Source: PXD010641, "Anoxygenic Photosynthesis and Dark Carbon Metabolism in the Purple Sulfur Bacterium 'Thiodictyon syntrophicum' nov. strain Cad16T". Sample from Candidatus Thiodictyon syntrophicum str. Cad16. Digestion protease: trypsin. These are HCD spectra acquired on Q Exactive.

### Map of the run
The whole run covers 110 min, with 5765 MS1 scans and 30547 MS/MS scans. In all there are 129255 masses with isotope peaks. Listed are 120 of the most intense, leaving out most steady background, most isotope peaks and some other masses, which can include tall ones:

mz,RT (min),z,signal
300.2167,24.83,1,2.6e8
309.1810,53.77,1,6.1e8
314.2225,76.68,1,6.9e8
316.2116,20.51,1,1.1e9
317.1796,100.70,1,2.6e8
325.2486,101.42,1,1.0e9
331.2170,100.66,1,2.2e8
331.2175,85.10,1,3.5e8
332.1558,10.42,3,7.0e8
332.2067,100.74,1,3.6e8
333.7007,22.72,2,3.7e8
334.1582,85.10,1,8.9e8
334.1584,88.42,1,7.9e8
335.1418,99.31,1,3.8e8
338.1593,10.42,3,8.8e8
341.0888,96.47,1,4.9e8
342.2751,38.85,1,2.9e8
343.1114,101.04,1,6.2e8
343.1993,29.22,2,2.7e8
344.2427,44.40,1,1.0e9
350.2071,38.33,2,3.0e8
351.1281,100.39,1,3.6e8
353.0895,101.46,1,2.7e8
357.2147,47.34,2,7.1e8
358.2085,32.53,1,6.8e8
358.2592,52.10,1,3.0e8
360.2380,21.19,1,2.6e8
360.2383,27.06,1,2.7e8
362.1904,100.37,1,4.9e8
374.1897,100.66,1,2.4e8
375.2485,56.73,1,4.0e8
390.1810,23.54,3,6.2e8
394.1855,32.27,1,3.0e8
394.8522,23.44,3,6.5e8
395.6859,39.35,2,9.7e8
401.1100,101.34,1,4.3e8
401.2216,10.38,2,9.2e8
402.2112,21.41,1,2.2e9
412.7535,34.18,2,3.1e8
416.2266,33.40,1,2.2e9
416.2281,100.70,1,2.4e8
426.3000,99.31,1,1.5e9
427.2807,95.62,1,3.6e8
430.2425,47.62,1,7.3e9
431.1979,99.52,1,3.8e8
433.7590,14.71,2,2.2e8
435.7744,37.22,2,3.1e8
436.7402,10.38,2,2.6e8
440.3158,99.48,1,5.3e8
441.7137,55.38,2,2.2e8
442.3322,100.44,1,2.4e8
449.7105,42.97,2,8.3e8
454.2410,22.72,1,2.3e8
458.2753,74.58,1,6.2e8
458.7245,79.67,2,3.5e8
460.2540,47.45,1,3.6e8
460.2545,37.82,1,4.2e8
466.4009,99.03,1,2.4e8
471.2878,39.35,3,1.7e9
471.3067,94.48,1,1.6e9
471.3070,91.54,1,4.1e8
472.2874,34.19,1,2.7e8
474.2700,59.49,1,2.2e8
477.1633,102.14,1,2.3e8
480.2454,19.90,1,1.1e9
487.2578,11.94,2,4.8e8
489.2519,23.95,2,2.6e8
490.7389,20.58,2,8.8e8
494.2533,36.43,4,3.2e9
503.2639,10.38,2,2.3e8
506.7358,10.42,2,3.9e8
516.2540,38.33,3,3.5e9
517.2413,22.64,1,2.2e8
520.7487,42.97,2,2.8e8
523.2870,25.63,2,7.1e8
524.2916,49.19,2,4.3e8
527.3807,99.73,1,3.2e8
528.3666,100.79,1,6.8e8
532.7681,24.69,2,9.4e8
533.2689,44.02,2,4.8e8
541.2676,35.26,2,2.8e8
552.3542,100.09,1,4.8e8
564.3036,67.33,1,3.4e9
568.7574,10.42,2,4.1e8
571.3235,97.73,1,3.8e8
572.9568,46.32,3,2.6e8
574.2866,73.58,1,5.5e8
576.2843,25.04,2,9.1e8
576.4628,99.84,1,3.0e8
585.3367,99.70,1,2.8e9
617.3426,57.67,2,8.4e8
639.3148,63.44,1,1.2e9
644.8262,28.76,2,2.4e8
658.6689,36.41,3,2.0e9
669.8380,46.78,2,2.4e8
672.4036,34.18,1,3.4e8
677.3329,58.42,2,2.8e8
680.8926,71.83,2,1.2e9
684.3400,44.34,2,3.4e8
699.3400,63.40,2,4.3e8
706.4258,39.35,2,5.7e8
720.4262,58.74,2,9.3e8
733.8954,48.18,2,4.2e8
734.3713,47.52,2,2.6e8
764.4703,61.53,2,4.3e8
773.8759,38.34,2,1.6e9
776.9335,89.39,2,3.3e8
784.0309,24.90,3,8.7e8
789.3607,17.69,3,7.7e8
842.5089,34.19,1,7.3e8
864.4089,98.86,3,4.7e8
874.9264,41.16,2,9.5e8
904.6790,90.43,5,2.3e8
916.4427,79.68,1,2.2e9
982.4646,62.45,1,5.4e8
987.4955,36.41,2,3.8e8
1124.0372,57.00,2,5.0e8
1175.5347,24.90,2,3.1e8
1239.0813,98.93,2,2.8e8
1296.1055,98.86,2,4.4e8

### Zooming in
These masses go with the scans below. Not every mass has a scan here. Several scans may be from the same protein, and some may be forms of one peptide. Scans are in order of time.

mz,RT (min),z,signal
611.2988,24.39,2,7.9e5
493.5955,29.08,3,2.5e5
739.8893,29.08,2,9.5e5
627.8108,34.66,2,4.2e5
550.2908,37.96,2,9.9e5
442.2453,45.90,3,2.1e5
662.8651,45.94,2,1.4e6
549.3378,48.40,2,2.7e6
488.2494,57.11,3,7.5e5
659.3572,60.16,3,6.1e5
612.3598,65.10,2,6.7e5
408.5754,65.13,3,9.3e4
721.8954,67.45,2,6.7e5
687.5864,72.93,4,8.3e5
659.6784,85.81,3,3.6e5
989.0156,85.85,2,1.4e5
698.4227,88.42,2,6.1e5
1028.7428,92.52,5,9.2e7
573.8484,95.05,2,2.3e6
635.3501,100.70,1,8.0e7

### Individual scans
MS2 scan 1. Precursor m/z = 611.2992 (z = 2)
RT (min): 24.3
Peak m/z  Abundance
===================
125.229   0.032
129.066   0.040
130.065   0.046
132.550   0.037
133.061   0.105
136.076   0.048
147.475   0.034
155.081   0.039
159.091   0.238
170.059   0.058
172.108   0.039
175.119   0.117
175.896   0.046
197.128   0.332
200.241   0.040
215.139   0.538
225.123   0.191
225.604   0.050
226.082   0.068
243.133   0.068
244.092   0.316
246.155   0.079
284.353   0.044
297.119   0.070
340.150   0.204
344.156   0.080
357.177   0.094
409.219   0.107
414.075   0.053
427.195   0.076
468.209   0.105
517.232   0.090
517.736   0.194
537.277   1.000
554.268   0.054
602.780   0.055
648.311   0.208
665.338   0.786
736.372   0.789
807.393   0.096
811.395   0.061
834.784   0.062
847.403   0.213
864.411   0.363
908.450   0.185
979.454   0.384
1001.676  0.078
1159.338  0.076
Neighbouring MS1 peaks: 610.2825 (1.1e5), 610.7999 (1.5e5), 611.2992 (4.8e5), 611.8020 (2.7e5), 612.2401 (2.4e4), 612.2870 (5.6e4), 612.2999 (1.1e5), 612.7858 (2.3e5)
Likeliest peptide: ELDQAQGAYAR
Est. probability: 99%
Source protein: Uncharacterized protein (THSYN_08175, A0A2K8U5Q7, Candidatus Thiodictyon)
Fragment ions: 129.066 [internal GA] | 136.076 [immonium Y] | 175.119 [y(1)] | 215.139 [a(2)] | 225.123 [b(2)-H2O] | 243.133 [b(2)] | 244.092 [internal DQ] | 246.155 [y(2)] | 340.150 [b(3)-H2O] | 357.177 [internal LDQ] | 409.219 [y(3)] | 468.209 [b(4)-H2O] | 537.277 [y(5)] | 602.780 [p-NH3++] | 648.311 [y(6)-NH3] | 665.338 [y(6)] | 736.372 [y(7)] | 847.403 [y(8)-NH3] | 979.454 [y(9)]

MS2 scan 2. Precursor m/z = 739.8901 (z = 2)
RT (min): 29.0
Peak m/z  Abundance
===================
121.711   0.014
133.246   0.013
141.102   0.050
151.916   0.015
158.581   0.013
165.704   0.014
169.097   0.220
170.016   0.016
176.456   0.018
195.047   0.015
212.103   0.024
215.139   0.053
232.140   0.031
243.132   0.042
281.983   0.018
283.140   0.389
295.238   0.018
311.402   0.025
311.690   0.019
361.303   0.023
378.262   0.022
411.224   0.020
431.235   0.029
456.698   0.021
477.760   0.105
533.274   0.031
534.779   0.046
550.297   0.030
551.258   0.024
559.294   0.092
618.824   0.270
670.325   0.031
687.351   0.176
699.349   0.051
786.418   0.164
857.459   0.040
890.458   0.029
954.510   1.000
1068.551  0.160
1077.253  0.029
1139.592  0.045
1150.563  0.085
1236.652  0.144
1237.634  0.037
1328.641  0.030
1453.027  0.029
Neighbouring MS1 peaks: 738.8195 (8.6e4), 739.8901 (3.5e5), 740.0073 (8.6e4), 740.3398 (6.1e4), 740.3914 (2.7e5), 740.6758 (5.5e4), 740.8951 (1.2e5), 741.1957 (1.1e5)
Likeliest peptide: LEPANPAVQQAQGR
Est. probability: 99%
Source protein: Uncharacterized protein (THSYN_08175, A0A2K8U5Q7, Candidatus Thiodictyon)
Fragment ions: 141.102 [internal PA-CO] | 169.097 [internal PA] | 212.103 [internal NP] | 215.139 [a(2)] | 232.140 [y(2)] | 243.132 [b(2)] | 283.140 [internal PAN] | 411.224 [b(4)] | 431.235 [y(4)] | 477.760 [y(9)++] | 534.779 [y(10)++] | 550.297 [internal PANPAV] | 559.294 [y(5)] | 618.824 [y(12)++] | 670.325 [y(6)-NH3] | 687.351 [y(6)] | 786.418 [y(7)] | 857.459 [y(8)] | 954.510 [y(9)] | 1068.551 [y(10)] | 1139.592 [y(11)] | 1236.652 [y(12)]

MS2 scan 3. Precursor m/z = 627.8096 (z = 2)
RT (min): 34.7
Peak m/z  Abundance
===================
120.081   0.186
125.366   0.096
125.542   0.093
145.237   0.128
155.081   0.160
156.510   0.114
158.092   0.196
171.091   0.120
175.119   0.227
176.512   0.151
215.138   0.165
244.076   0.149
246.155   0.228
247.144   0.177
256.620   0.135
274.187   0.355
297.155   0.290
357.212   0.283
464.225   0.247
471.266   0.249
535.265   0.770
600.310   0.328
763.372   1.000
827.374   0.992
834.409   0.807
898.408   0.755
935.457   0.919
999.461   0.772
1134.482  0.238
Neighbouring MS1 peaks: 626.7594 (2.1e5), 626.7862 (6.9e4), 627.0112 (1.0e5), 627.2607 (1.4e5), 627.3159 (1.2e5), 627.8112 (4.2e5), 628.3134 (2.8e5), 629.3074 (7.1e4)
Likeliest peptide: AAITAYEAAM(ox)AR
Est. probability: 99%
Source protein: Uncharacterized protein (THSYN_08175, A0A2K8U5Q7, Candidatus Thiodictyon)
Fragment ions: 158.092 [y(1)-NH3] | 175.119 [y(1)] | 215.138 [internal IT] | 246.155 [y(2)] | 357.212 [b(4)] | 464.225 [y(4)] | 471.266 [y(5)-CH4SO] | 535.265 [y(5)] | 600.310 [y(6)-CH4SO] | 763.372 [y(7)-CH4SO] | 827.374 [y(7)] | 834.409 [y(8)-CH4SO] | 898.408 [y(8)] | 935.457 [y(9)-CH4SO] | 999.461 [y(9)]

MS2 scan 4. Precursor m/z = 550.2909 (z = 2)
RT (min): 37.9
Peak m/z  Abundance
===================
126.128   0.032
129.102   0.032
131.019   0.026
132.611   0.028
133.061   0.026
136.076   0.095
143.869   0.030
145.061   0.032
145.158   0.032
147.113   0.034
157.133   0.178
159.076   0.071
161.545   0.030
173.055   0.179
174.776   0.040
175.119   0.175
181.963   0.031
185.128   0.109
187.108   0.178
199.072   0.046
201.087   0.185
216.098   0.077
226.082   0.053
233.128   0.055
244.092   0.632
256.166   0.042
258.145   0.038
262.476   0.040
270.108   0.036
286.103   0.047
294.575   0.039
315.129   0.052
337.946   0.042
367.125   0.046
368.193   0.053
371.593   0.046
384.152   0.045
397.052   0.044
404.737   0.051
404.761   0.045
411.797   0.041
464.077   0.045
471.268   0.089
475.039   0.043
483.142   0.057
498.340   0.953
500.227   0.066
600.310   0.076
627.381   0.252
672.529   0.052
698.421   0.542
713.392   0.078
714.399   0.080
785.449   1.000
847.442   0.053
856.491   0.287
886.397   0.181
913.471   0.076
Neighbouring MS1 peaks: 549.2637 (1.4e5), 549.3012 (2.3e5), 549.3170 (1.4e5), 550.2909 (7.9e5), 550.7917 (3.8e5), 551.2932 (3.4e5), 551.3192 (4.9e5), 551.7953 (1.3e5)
Likeliest peptide: GDAASAEPLLR
Est. probability: 99%
Source protein: Uncharacterized protein (THSYN_08175, A0A2K8U5Q7, Candidatus Thiodictyon)
Fragment ions: 145.061 [a(2)] | 159.076 [internal AS] | 173.055 [b(2)] | 175.119 [y(1)] | 201.087 [internal AE] | 216.098 [a(3)] | 226.082 [b(3)-H2O] | 244.092 [b(3)] | 315.129 [b(4)] | 384.152 [b(5)-H2O] | 498.340 [y(4)] | 627.381 [y(5)] | 698.421 [y(6)] | 785.449 [y(7)] | 856.491 [y(8)]

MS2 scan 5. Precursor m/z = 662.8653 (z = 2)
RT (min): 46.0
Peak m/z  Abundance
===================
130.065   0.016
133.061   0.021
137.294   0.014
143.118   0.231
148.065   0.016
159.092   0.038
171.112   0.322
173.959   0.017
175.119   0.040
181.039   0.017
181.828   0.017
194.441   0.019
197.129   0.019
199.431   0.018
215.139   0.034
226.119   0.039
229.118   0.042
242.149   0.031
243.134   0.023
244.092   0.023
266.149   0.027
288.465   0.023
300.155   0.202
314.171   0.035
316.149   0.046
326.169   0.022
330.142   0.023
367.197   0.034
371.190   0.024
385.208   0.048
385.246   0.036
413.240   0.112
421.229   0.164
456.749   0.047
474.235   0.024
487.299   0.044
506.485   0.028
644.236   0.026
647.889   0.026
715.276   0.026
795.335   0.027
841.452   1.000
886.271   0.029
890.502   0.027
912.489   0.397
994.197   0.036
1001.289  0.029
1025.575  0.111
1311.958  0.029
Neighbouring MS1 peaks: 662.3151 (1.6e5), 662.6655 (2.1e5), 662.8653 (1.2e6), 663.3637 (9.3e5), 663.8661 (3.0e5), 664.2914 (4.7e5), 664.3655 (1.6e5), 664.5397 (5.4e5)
Likeliest peptide: AVELAPQEAQLR
Est. probability: 99%
Source protein: Uncharacterized protein (THSYN_08175, A0A2K8U5Q7, Candidatus Thiodictyon)
Fragment ions: 143.118 [a(2)] | 171.112 [b(2)] | 175.119 [y(1)] | 215.139 [internal EL-CO] | 226.119 [internal PQ] | 229.118 [internal VE] | 242.149 [internal QL] | 243.134 [internal EL] | 300.155 [b(3)] | 314.171 [internal ELA] | 385.246 [a(4)] | 413.240 [b(4)] | 421.229 [y(7)++] | 456.749 [y(8)++] | 487.299 [y(4)] | 841.452 [y(7)] | 912.489 [y(8)] | 1025.575 [y(9)]

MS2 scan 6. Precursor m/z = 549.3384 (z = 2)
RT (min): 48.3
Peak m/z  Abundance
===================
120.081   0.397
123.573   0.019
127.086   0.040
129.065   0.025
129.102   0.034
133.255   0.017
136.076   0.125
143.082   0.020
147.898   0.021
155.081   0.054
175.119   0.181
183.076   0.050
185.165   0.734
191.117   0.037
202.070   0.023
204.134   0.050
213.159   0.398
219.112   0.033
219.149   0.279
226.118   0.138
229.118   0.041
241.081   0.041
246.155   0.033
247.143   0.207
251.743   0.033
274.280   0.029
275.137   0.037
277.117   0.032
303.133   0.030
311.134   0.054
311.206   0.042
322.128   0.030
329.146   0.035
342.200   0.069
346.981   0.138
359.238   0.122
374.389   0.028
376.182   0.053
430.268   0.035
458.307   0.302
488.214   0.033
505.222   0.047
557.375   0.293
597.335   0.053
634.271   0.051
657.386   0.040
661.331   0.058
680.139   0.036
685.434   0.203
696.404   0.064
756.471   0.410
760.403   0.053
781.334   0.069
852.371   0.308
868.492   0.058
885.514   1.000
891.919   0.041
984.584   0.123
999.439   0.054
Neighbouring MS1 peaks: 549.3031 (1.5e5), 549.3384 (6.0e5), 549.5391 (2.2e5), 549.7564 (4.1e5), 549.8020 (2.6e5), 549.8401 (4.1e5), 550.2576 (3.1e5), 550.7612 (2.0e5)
Likeliest peptide: LVEAQVVLAR
Est. probability: 99%
Source protein: Uncharacterized protein (THSYN_08175, A0A2K8U5Q7, Candidatus Thiodictyon)
Fragment ions: 175.119 [y(1)] | 185.165 [a(2)] | 213.159 [b(2)] | 229.118 [internal VE] | 246.155 [y(2)] | 311.134 [internal EAQ-H2O] | 329.146 [internal EAQ] | 342.200 [b(3)] | 359.238 [y(3)] | 458.307 [y(4)] | 557.375 [y(5)] | 685.434 [y(6)] | 756.471 [y(7)] | 868.492 [y(8)-NH3] | 885.514 [y(8)] | 984.584 [y(9)]
Looks chimeric with: VFAFEEGDGK [z=2] - 204.134 [y(2)] | 247.143 [b(2)] | 376.182 [y(4)] | 505.222 [y(5)] | 634.271 [y(6)] | 781.334 [y(7)] | 852.371 [y(8)] | 999.439 [y(9)]

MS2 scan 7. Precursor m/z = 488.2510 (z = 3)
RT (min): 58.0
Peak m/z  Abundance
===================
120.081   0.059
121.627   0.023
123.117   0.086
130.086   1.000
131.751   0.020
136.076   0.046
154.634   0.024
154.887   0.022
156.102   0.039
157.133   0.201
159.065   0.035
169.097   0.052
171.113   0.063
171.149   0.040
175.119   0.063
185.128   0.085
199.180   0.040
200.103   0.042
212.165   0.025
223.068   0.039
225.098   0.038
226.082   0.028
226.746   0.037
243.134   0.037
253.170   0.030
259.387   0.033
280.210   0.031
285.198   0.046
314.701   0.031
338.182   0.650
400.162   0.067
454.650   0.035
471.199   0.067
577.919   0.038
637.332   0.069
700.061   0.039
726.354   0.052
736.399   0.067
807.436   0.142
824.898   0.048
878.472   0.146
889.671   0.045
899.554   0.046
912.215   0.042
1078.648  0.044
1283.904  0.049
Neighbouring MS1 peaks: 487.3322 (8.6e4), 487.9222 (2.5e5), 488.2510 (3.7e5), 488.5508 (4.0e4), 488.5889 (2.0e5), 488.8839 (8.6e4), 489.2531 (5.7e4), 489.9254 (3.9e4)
Likeliest peptide: LAFDHAAVLADYR with an M+1 precursor
Est. probability: 90%
Source protein: NUDIX hydrolase (THSYN_03775, A0A2K8U3Q1, Candidatus Thiodictyon)
Fragment ions: 120.081 [immonium F] | 136.076 [immonium Y] | 157.133 [a(2)] | 175.119 [y(1)] | 185.128 [b(2)] | 338.182 [y(2)] | 400.162 [internal FDH] | 471.199 [internal AFDH] | 637.332 [y(5)] | 726.354 [b(7)] | 736.399 [y(6)] | 807.436 [y(7)] | 878.472 [y(8)]

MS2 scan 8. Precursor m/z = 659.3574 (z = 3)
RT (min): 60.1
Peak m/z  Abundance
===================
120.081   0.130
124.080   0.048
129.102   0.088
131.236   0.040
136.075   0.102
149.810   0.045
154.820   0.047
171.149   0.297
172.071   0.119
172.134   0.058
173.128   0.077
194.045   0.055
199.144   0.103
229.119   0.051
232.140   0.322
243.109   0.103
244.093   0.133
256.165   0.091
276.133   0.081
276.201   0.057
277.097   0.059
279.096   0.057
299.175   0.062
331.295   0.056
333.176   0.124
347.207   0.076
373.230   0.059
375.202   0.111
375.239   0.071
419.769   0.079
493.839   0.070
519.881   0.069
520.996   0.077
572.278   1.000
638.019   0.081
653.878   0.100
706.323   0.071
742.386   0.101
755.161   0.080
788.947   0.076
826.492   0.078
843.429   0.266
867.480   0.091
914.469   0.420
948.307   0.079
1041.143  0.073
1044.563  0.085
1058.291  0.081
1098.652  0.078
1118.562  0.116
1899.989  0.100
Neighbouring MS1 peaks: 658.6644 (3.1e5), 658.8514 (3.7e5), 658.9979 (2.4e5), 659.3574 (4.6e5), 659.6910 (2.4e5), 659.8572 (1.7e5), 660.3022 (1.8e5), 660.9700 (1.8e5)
Likeliest peptide: NGAGTPTAHANLAQILIGEK
Est. probability: 85%
Other possibilities: none of these, probability 15%
Source protein: Uncharacterized protein (THSYN_08175, A0A2K8U5Q7, Candidatus Thiodictyon)
Fragment ions: 129.102 [y(1)-H2O] | 172.071 [b(2)] | 243.109 [b(3)] | 333.176 [y(3)] | 653.878 [y(12)++] | 867.480 [y(17)++] | 1098.652 [y(10)]

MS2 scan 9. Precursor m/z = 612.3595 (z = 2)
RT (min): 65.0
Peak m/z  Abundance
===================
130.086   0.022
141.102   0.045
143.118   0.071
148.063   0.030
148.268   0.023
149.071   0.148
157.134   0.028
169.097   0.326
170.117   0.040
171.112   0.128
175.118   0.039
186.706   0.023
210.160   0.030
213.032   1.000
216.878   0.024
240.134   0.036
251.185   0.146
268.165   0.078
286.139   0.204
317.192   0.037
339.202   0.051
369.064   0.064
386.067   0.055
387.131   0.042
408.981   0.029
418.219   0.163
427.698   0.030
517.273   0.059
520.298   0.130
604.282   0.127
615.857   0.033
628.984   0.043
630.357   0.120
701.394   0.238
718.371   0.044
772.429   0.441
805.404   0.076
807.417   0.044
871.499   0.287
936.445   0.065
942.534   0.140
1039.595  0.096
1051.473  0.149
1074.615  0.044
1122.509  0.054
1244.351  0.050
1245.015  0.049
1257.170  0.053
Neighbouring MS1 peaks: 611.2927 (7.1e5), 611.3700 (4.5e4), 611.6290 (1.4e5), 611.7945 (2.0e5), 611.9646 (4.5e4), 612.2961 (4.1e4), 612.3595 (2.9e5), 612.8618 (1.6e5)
Likeliest peptide: IAPAVAALEAAAR
Est. probability: 99%
Source protein: Uncharacterized protein (THSYN_08175, A0A2K8U5Q7, Candidatus Thiodictyon)
Fragment ions: 157.134 [a(2)] | 175.118 [y(1)] | 240.134 [internal APA] | 268.165 [internal PAV] | 317.192 [y(3)] | 339.202 [internal APAV] | 517.273 [y(5)] | 520.298 [y(11)++] | 630.357 [y(6)] | 701.394 [y(7)] | 772.429 [y(8)] | 871.499 [y(9)] | 942.534 [y(10)] | 1039.595 [y(11)]

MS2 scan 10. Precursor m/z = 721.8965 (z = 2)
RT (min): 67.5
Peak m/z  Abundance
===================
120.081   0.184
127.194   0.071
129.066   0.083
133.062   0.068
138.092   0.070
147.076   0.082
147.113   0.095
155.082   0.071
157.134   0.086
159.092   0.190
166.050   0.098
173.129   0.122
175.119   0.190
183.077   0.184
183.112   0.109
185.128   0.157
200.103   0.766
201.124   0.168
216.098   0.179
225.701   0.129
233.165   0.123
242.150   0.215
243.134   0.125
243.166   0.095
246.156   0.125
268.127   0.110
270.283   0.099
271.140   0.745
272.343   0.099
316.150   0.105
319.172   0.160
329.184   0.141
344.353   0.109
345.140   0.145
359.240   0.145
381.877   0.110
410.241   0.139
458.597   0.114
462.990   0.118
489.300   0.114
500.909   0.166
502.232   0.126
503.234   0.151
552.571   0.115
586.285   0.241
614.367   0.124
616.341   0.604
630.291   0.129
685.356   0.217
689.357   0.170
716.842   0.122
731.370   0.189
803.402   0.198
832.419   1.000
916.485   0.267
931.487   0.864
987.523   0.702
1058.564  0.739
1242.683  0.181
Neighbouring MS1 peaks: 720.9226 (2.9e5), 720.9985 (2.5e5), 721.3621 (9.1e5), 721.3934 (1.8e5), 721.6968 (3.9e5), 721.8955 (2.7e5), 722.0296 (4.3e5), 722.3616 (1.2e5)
Likeliest peptide: AQALAALNAALDSGR with an M+1 precursor
Est. probability: 99%
Source protein: Uncharacterized protein (THSYN_08175, A0A2K8U5Q7, Candidatus Thiodictyon)
Fragment ions: 175.119 [y(1)] | 183.077 [b(2)-NH3] | 200.103 [b(2)] | 271.140 [b(3)] | 316.150 [internal LDS] | 319.172 [y(3)] | 689.357 [y(7)] | 803.402 [y(8)] | 916.485 [y(9)] | 987.523 [y(10)] | 1058.564 [y(11)] | 1242.683 [y(13)]

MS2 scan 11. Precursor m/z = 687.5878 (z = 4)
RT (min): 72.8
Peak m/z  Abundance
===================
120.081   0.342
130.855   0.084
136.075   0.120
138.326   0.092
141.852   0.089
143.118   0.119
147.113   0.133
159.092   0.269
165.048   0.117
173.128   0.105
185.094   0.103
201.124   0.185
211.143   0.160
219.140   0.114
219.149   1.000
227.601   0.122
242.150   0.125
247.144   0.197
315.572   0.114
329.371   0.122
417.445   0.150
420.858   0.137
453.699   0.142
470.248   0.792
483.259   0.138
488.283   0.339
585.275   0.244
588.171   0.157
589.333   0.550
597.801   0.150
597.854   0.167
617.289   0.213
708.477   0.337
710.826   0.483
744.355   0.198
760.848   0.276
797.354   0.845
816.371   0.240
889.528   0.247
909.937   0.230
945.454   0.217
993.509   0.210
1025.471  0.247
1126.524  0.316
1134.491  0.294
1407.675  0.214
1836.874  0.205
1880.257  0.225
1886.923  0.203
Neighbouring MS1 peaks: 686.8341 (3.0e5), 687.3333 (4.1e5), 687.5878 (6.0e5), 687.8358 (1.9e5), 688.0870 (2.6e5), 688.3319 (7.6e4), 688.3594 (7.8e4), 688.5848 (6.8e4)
Likeliest peptide: LSAGDTAAGLAGLQTWVEAHPDDHSAR with an M+1 precursor
Est. probability: 90%
Source protein: Uncharacterized protein (THSYN_08175, A0A2K8U5Q7, Candidatus Thiodictyon)
Fragment ions: 159.092 [immonium W] | 173.128 [a(2)] | 201.124 [b(2)] | 242.150 [internal AGL] | 470.248 [y(4)] | 585.275 [y(5)] | 617.289 [y(11)++] | 744.355 [b(9)] | 760.848 [y(13)++] | 797.354 [y(7)] | 816.371 [y(14)-NH3++] | 909.937 [y(16)++] | 945.454 [y(17)++] | 1134.491 [y(10)]

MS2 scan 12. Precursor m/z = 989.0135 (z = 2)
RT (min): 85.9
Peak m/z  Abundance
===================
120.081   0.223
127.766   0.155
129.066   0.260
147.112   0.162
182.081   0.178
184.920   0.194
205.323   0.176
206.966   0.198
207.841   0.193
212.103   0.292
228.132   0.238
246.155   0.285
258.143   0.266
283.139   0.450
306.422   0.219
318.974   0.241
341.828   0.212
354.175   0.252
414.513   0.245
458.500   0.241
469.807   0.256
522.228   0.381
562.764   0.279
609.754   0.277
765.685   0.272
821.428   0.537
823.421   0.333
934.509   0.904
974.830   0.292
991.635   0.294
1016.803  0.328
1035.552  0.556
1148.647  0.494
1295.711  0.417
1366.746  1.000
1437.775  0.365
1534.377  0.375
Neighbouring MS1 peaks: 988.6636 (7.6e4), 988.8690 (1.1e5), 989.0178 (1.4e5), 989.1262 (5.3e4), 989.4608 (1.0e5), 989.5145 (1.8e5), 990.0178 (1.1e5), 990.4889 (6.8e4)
Likeliest peptide: EQPNAAAFLTLGQVYQAR
Est. probability: 90%
Source protein: Uncharacterized protein (THSYN_08175, A0A2K8U5Q7, Candidatus Thiodictyon)
Fragment ions: 120.081 [immonium F] | 212.103 [internal PN] | 228.132 [internal QV] | 246.155 [y(2)] | 283.139 [internal PNA] | 354.175 [internal PNAA] | 522.228 [b(5)-H2O] | 821.428 [y(7)] | 934.509 [y(8)] | 1035.552 [y(9)] | 1148.647 [y(10)] | 1295.711 [y(11)] | 1366.746 [y(12)] | 1437.775 [y(13)]

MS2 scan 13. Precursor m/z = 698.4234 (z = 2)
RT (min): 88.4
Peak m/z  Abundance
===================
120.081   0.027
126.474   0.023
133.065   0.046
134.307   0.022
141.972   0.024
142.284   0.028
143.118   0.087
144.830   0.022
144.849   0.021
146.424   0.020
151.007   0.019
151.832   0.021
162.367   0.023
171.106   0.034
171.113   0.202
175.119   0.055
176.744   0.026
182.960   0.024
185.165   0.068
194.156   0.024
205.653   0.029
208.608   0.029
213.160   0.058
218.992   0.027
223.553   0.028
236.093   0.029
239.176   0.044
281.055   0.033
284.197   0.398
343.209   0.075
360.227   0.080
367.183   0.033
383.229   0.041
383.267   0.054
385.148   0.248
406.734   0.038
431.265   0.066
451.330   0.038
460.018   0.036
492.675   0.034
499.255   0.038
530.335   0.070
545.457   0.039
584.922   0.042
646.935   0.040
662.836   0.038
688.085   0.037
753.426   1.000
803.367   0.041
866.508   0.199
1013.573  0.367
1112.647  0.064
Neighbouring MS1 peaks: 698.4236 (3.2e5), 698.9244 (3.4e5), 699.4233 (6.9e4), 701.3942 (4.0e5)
Likeliest peptide: AVLVFLPEAIPAR
Est. probability: 99%
Source protein: NUDIX hydrolase (THSYN_03775, A0A2K8U3Q1, Candidatus Thiodictyon)
Fragment ions: 120.081 [immonium F] | 143.118 [a(2)] | 171.113 [b(2)] | 175.119 [y(1)] | 185.165 [internal VL-CO] | 213.160 [internal VL] | 284.197 [b(3)] | 343.209 [y(3)] | 360.227 [internal LVF] | 383.267 [b(4)] | 530.335 [b(5)] | 753.426 [y(7)] | 866.508 [y(8)] | 1013.573 [y(9)] | 1112.647 [y(10)]

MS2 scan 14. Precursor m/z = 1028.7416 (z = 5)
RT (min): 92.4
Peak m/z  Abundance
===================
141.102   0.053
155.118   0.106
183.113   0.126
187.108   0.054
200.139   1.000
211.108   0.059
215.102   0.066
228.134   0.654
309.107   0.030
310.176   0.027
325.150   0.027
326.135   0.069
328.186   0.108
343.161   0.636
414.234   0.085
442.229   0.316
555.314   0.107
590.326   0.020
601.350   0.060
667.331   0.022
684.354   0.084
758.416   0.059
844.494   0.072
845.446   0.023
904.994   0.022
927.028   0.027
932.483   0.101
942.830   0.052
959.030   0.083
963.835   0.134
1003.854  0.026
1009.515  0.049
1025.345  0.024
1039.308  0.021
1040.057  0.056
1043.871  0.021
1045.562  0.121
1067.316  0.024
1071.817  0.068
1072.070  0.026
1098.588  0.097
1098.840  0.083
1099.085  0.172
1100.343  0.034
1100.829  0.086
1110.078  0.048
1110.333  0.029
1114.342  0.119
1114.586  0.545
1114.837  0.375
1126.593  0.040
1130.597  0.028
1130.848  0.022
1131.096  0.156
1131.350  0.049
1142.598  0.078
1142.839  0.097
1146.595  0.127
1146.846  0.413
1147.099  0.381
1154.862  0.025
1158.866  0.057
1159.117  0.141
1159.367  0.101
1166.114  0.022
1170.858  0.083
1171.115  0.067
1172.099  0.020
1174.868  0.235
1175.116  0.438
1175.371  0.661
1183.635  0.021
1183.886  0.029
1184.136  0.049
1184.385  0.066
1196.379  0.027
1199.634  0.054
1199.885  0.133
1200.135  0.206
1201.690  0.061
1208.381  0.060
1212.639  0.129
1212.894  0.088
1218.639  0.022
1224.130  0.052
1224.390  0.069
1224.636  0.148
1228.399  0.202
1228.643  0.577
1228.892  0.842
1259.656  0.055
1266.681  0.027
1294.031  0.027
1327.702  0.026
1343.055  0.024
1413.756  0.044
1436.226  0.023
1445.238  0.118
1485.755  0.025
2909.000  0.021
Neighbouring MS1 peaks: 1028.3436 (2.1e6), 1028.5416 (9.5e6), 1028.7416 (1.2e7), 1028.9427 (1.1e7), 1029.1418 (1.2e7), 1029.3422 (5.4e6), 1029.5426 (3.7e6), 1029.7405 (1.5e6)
Likeliest peptide: no peptide assigned

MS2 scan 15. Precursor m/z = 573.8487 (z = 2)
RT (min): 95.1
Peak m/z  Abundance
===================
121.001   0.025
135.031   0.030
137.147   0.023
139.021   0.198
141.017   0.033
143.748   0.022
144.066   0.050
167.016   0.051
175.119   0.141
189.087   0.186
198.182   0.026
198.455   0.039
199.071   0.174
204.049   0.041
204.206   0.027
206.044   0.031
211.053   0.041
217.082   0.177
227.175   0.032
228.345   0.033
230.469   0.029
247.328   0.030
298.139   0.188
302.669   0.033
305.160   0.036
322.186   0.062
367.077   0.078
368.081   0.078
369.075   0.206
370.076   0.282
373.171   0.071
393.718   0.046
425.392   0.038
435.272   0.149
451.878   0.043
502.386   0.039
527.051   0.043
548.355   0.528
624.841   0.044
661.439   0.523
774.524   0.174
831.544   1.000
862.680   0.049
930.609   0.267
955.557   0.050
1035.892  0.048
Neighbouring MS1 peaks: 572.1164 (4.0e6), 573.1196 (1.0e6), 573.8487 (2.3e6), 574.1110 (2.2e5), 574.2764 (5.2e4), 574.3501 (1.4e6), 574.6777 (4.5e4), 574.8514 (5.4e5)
Likeliest peptide: DTVGLILLFR
Est. probability: 99%
Source protein: Uncharacterized protein (THSYN_08175, A0A2K8U5Q7, Candidatus Thiodictyon)
Fragment ions: 175.119 [y(1)] | 189.087 [a(2)] | 199.071 [b(2)-H2O] | 217.082 [b(2)] | 227.175 [internal LI] | 298.139 [b(3)-H2O] | 305.160 [y(2)-NH3] | 322.186 [y(2)] | 373.171 [b(4)] | 435.272 [y(3)] | 548.355 [y(4)] | 661.439 [y(5)] | 774.524 [y(6)] | 831.544 [y(7)] | 930.609 [y(8)]

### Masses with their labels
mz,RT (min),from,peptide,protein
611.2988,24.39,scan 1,ELDQAQGAYAR,Uncharacterized protein (A0A2K8U5Q7)
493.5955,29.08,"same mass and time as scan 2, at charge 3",LEPANPAVQQAQGR,Uncharacterized protein (A0A2K8U5Q7)
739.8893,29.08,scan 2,LEPANPAVQQAQGR,Uncharacterized protein (A0A2K8U5Q7)
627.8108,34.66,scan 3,AAITAYEAAM(ox)AR,Uncharacterized protein (A0A2K8U5Q7)
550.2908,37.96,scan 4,GDAASAEPLLR,Uncharacterized protein (A0A2K8U5Q7)
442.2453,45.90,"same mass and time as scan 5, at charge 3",AVELAPQEAQLR,Uncharacterized protein (A0A2K8U5Q7)
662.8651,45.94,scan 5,AVELAPQEAQLR,Uncharacterized protein (A0A2K8U5Q7)
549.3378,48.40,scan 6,LVEAQVVLAR,Uncharacterized protein (A0A2K8U5Q7)
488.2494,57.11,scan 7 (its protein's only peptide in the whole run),LAFDHAAVLADYR with an M+1 precursor,NUDIX hydrolase (A0A2K8U3Q1) (rests on one peptide)
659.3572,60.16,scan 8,NGAGTPTAHANLAQILIGEK,Uncharacterized protein (A0A2K8U5Q7)
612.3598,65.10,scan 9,IAPAVAALEAAAR,Uncharacterized protein (A0A2K8U5Q7)
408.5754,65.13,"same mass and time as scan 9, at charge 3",IAPAVAALEAAAR,Uncharacterized protein (A0A2K8U5Q7)
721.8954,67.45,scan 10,AQALAALNAALDSGR with an M+1 precursor,Uncharacterized protein (A0A2K8U5Q7)
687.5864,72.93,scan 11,LSAGDTAAGLAGLQTWVEAHPDDHSAR with an M+1 precursor,Uncharacterized protein (A0A2K8U5Q7)
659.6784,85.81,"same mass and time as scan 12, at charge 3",EQPNAAAFLTLGQVYQAR,Uncharacterized protein (A0A2K8U5Q7)
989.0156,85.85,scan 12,EQPNAAAFLTLGQVYQAR,Uncharacterized protein (A0A2K8U5Q7)
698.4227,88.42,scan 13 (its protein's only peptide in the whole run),AVLVFLPEAIPAR,NUDIX hydrolase (A0A2K8U3Q1) (rests on one peptide)
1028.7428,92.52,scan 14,unassigned,-
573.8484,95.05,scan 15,DTVGLILLFR,Uncharacterized protein (A0A2K8U5Q7)
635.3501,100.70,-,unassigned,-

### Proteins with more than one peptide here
- Scans 1, 2, 3, 4, 5, 6, 8, 9, 10, 11, 12 and 15: 12 peptides of Uncharacterized protein (THSYN_08175, A0A2K8U5Q7, Candidatus Thiodictyon). These scans cover residues 470-487, 489-499, 503-516, 522-532, 558-570, 677-686, 730-741, 756-782, 808-827, 839-860 and 898-912 of its 941 residues.
- Scans 7 and 13: 2 peptides of NUDIX hydrolase (THSYN_03775, A0A2K8U3Q1, Candidatus Thiodictyon). These scans cover residues 107-132 of its 146 residues.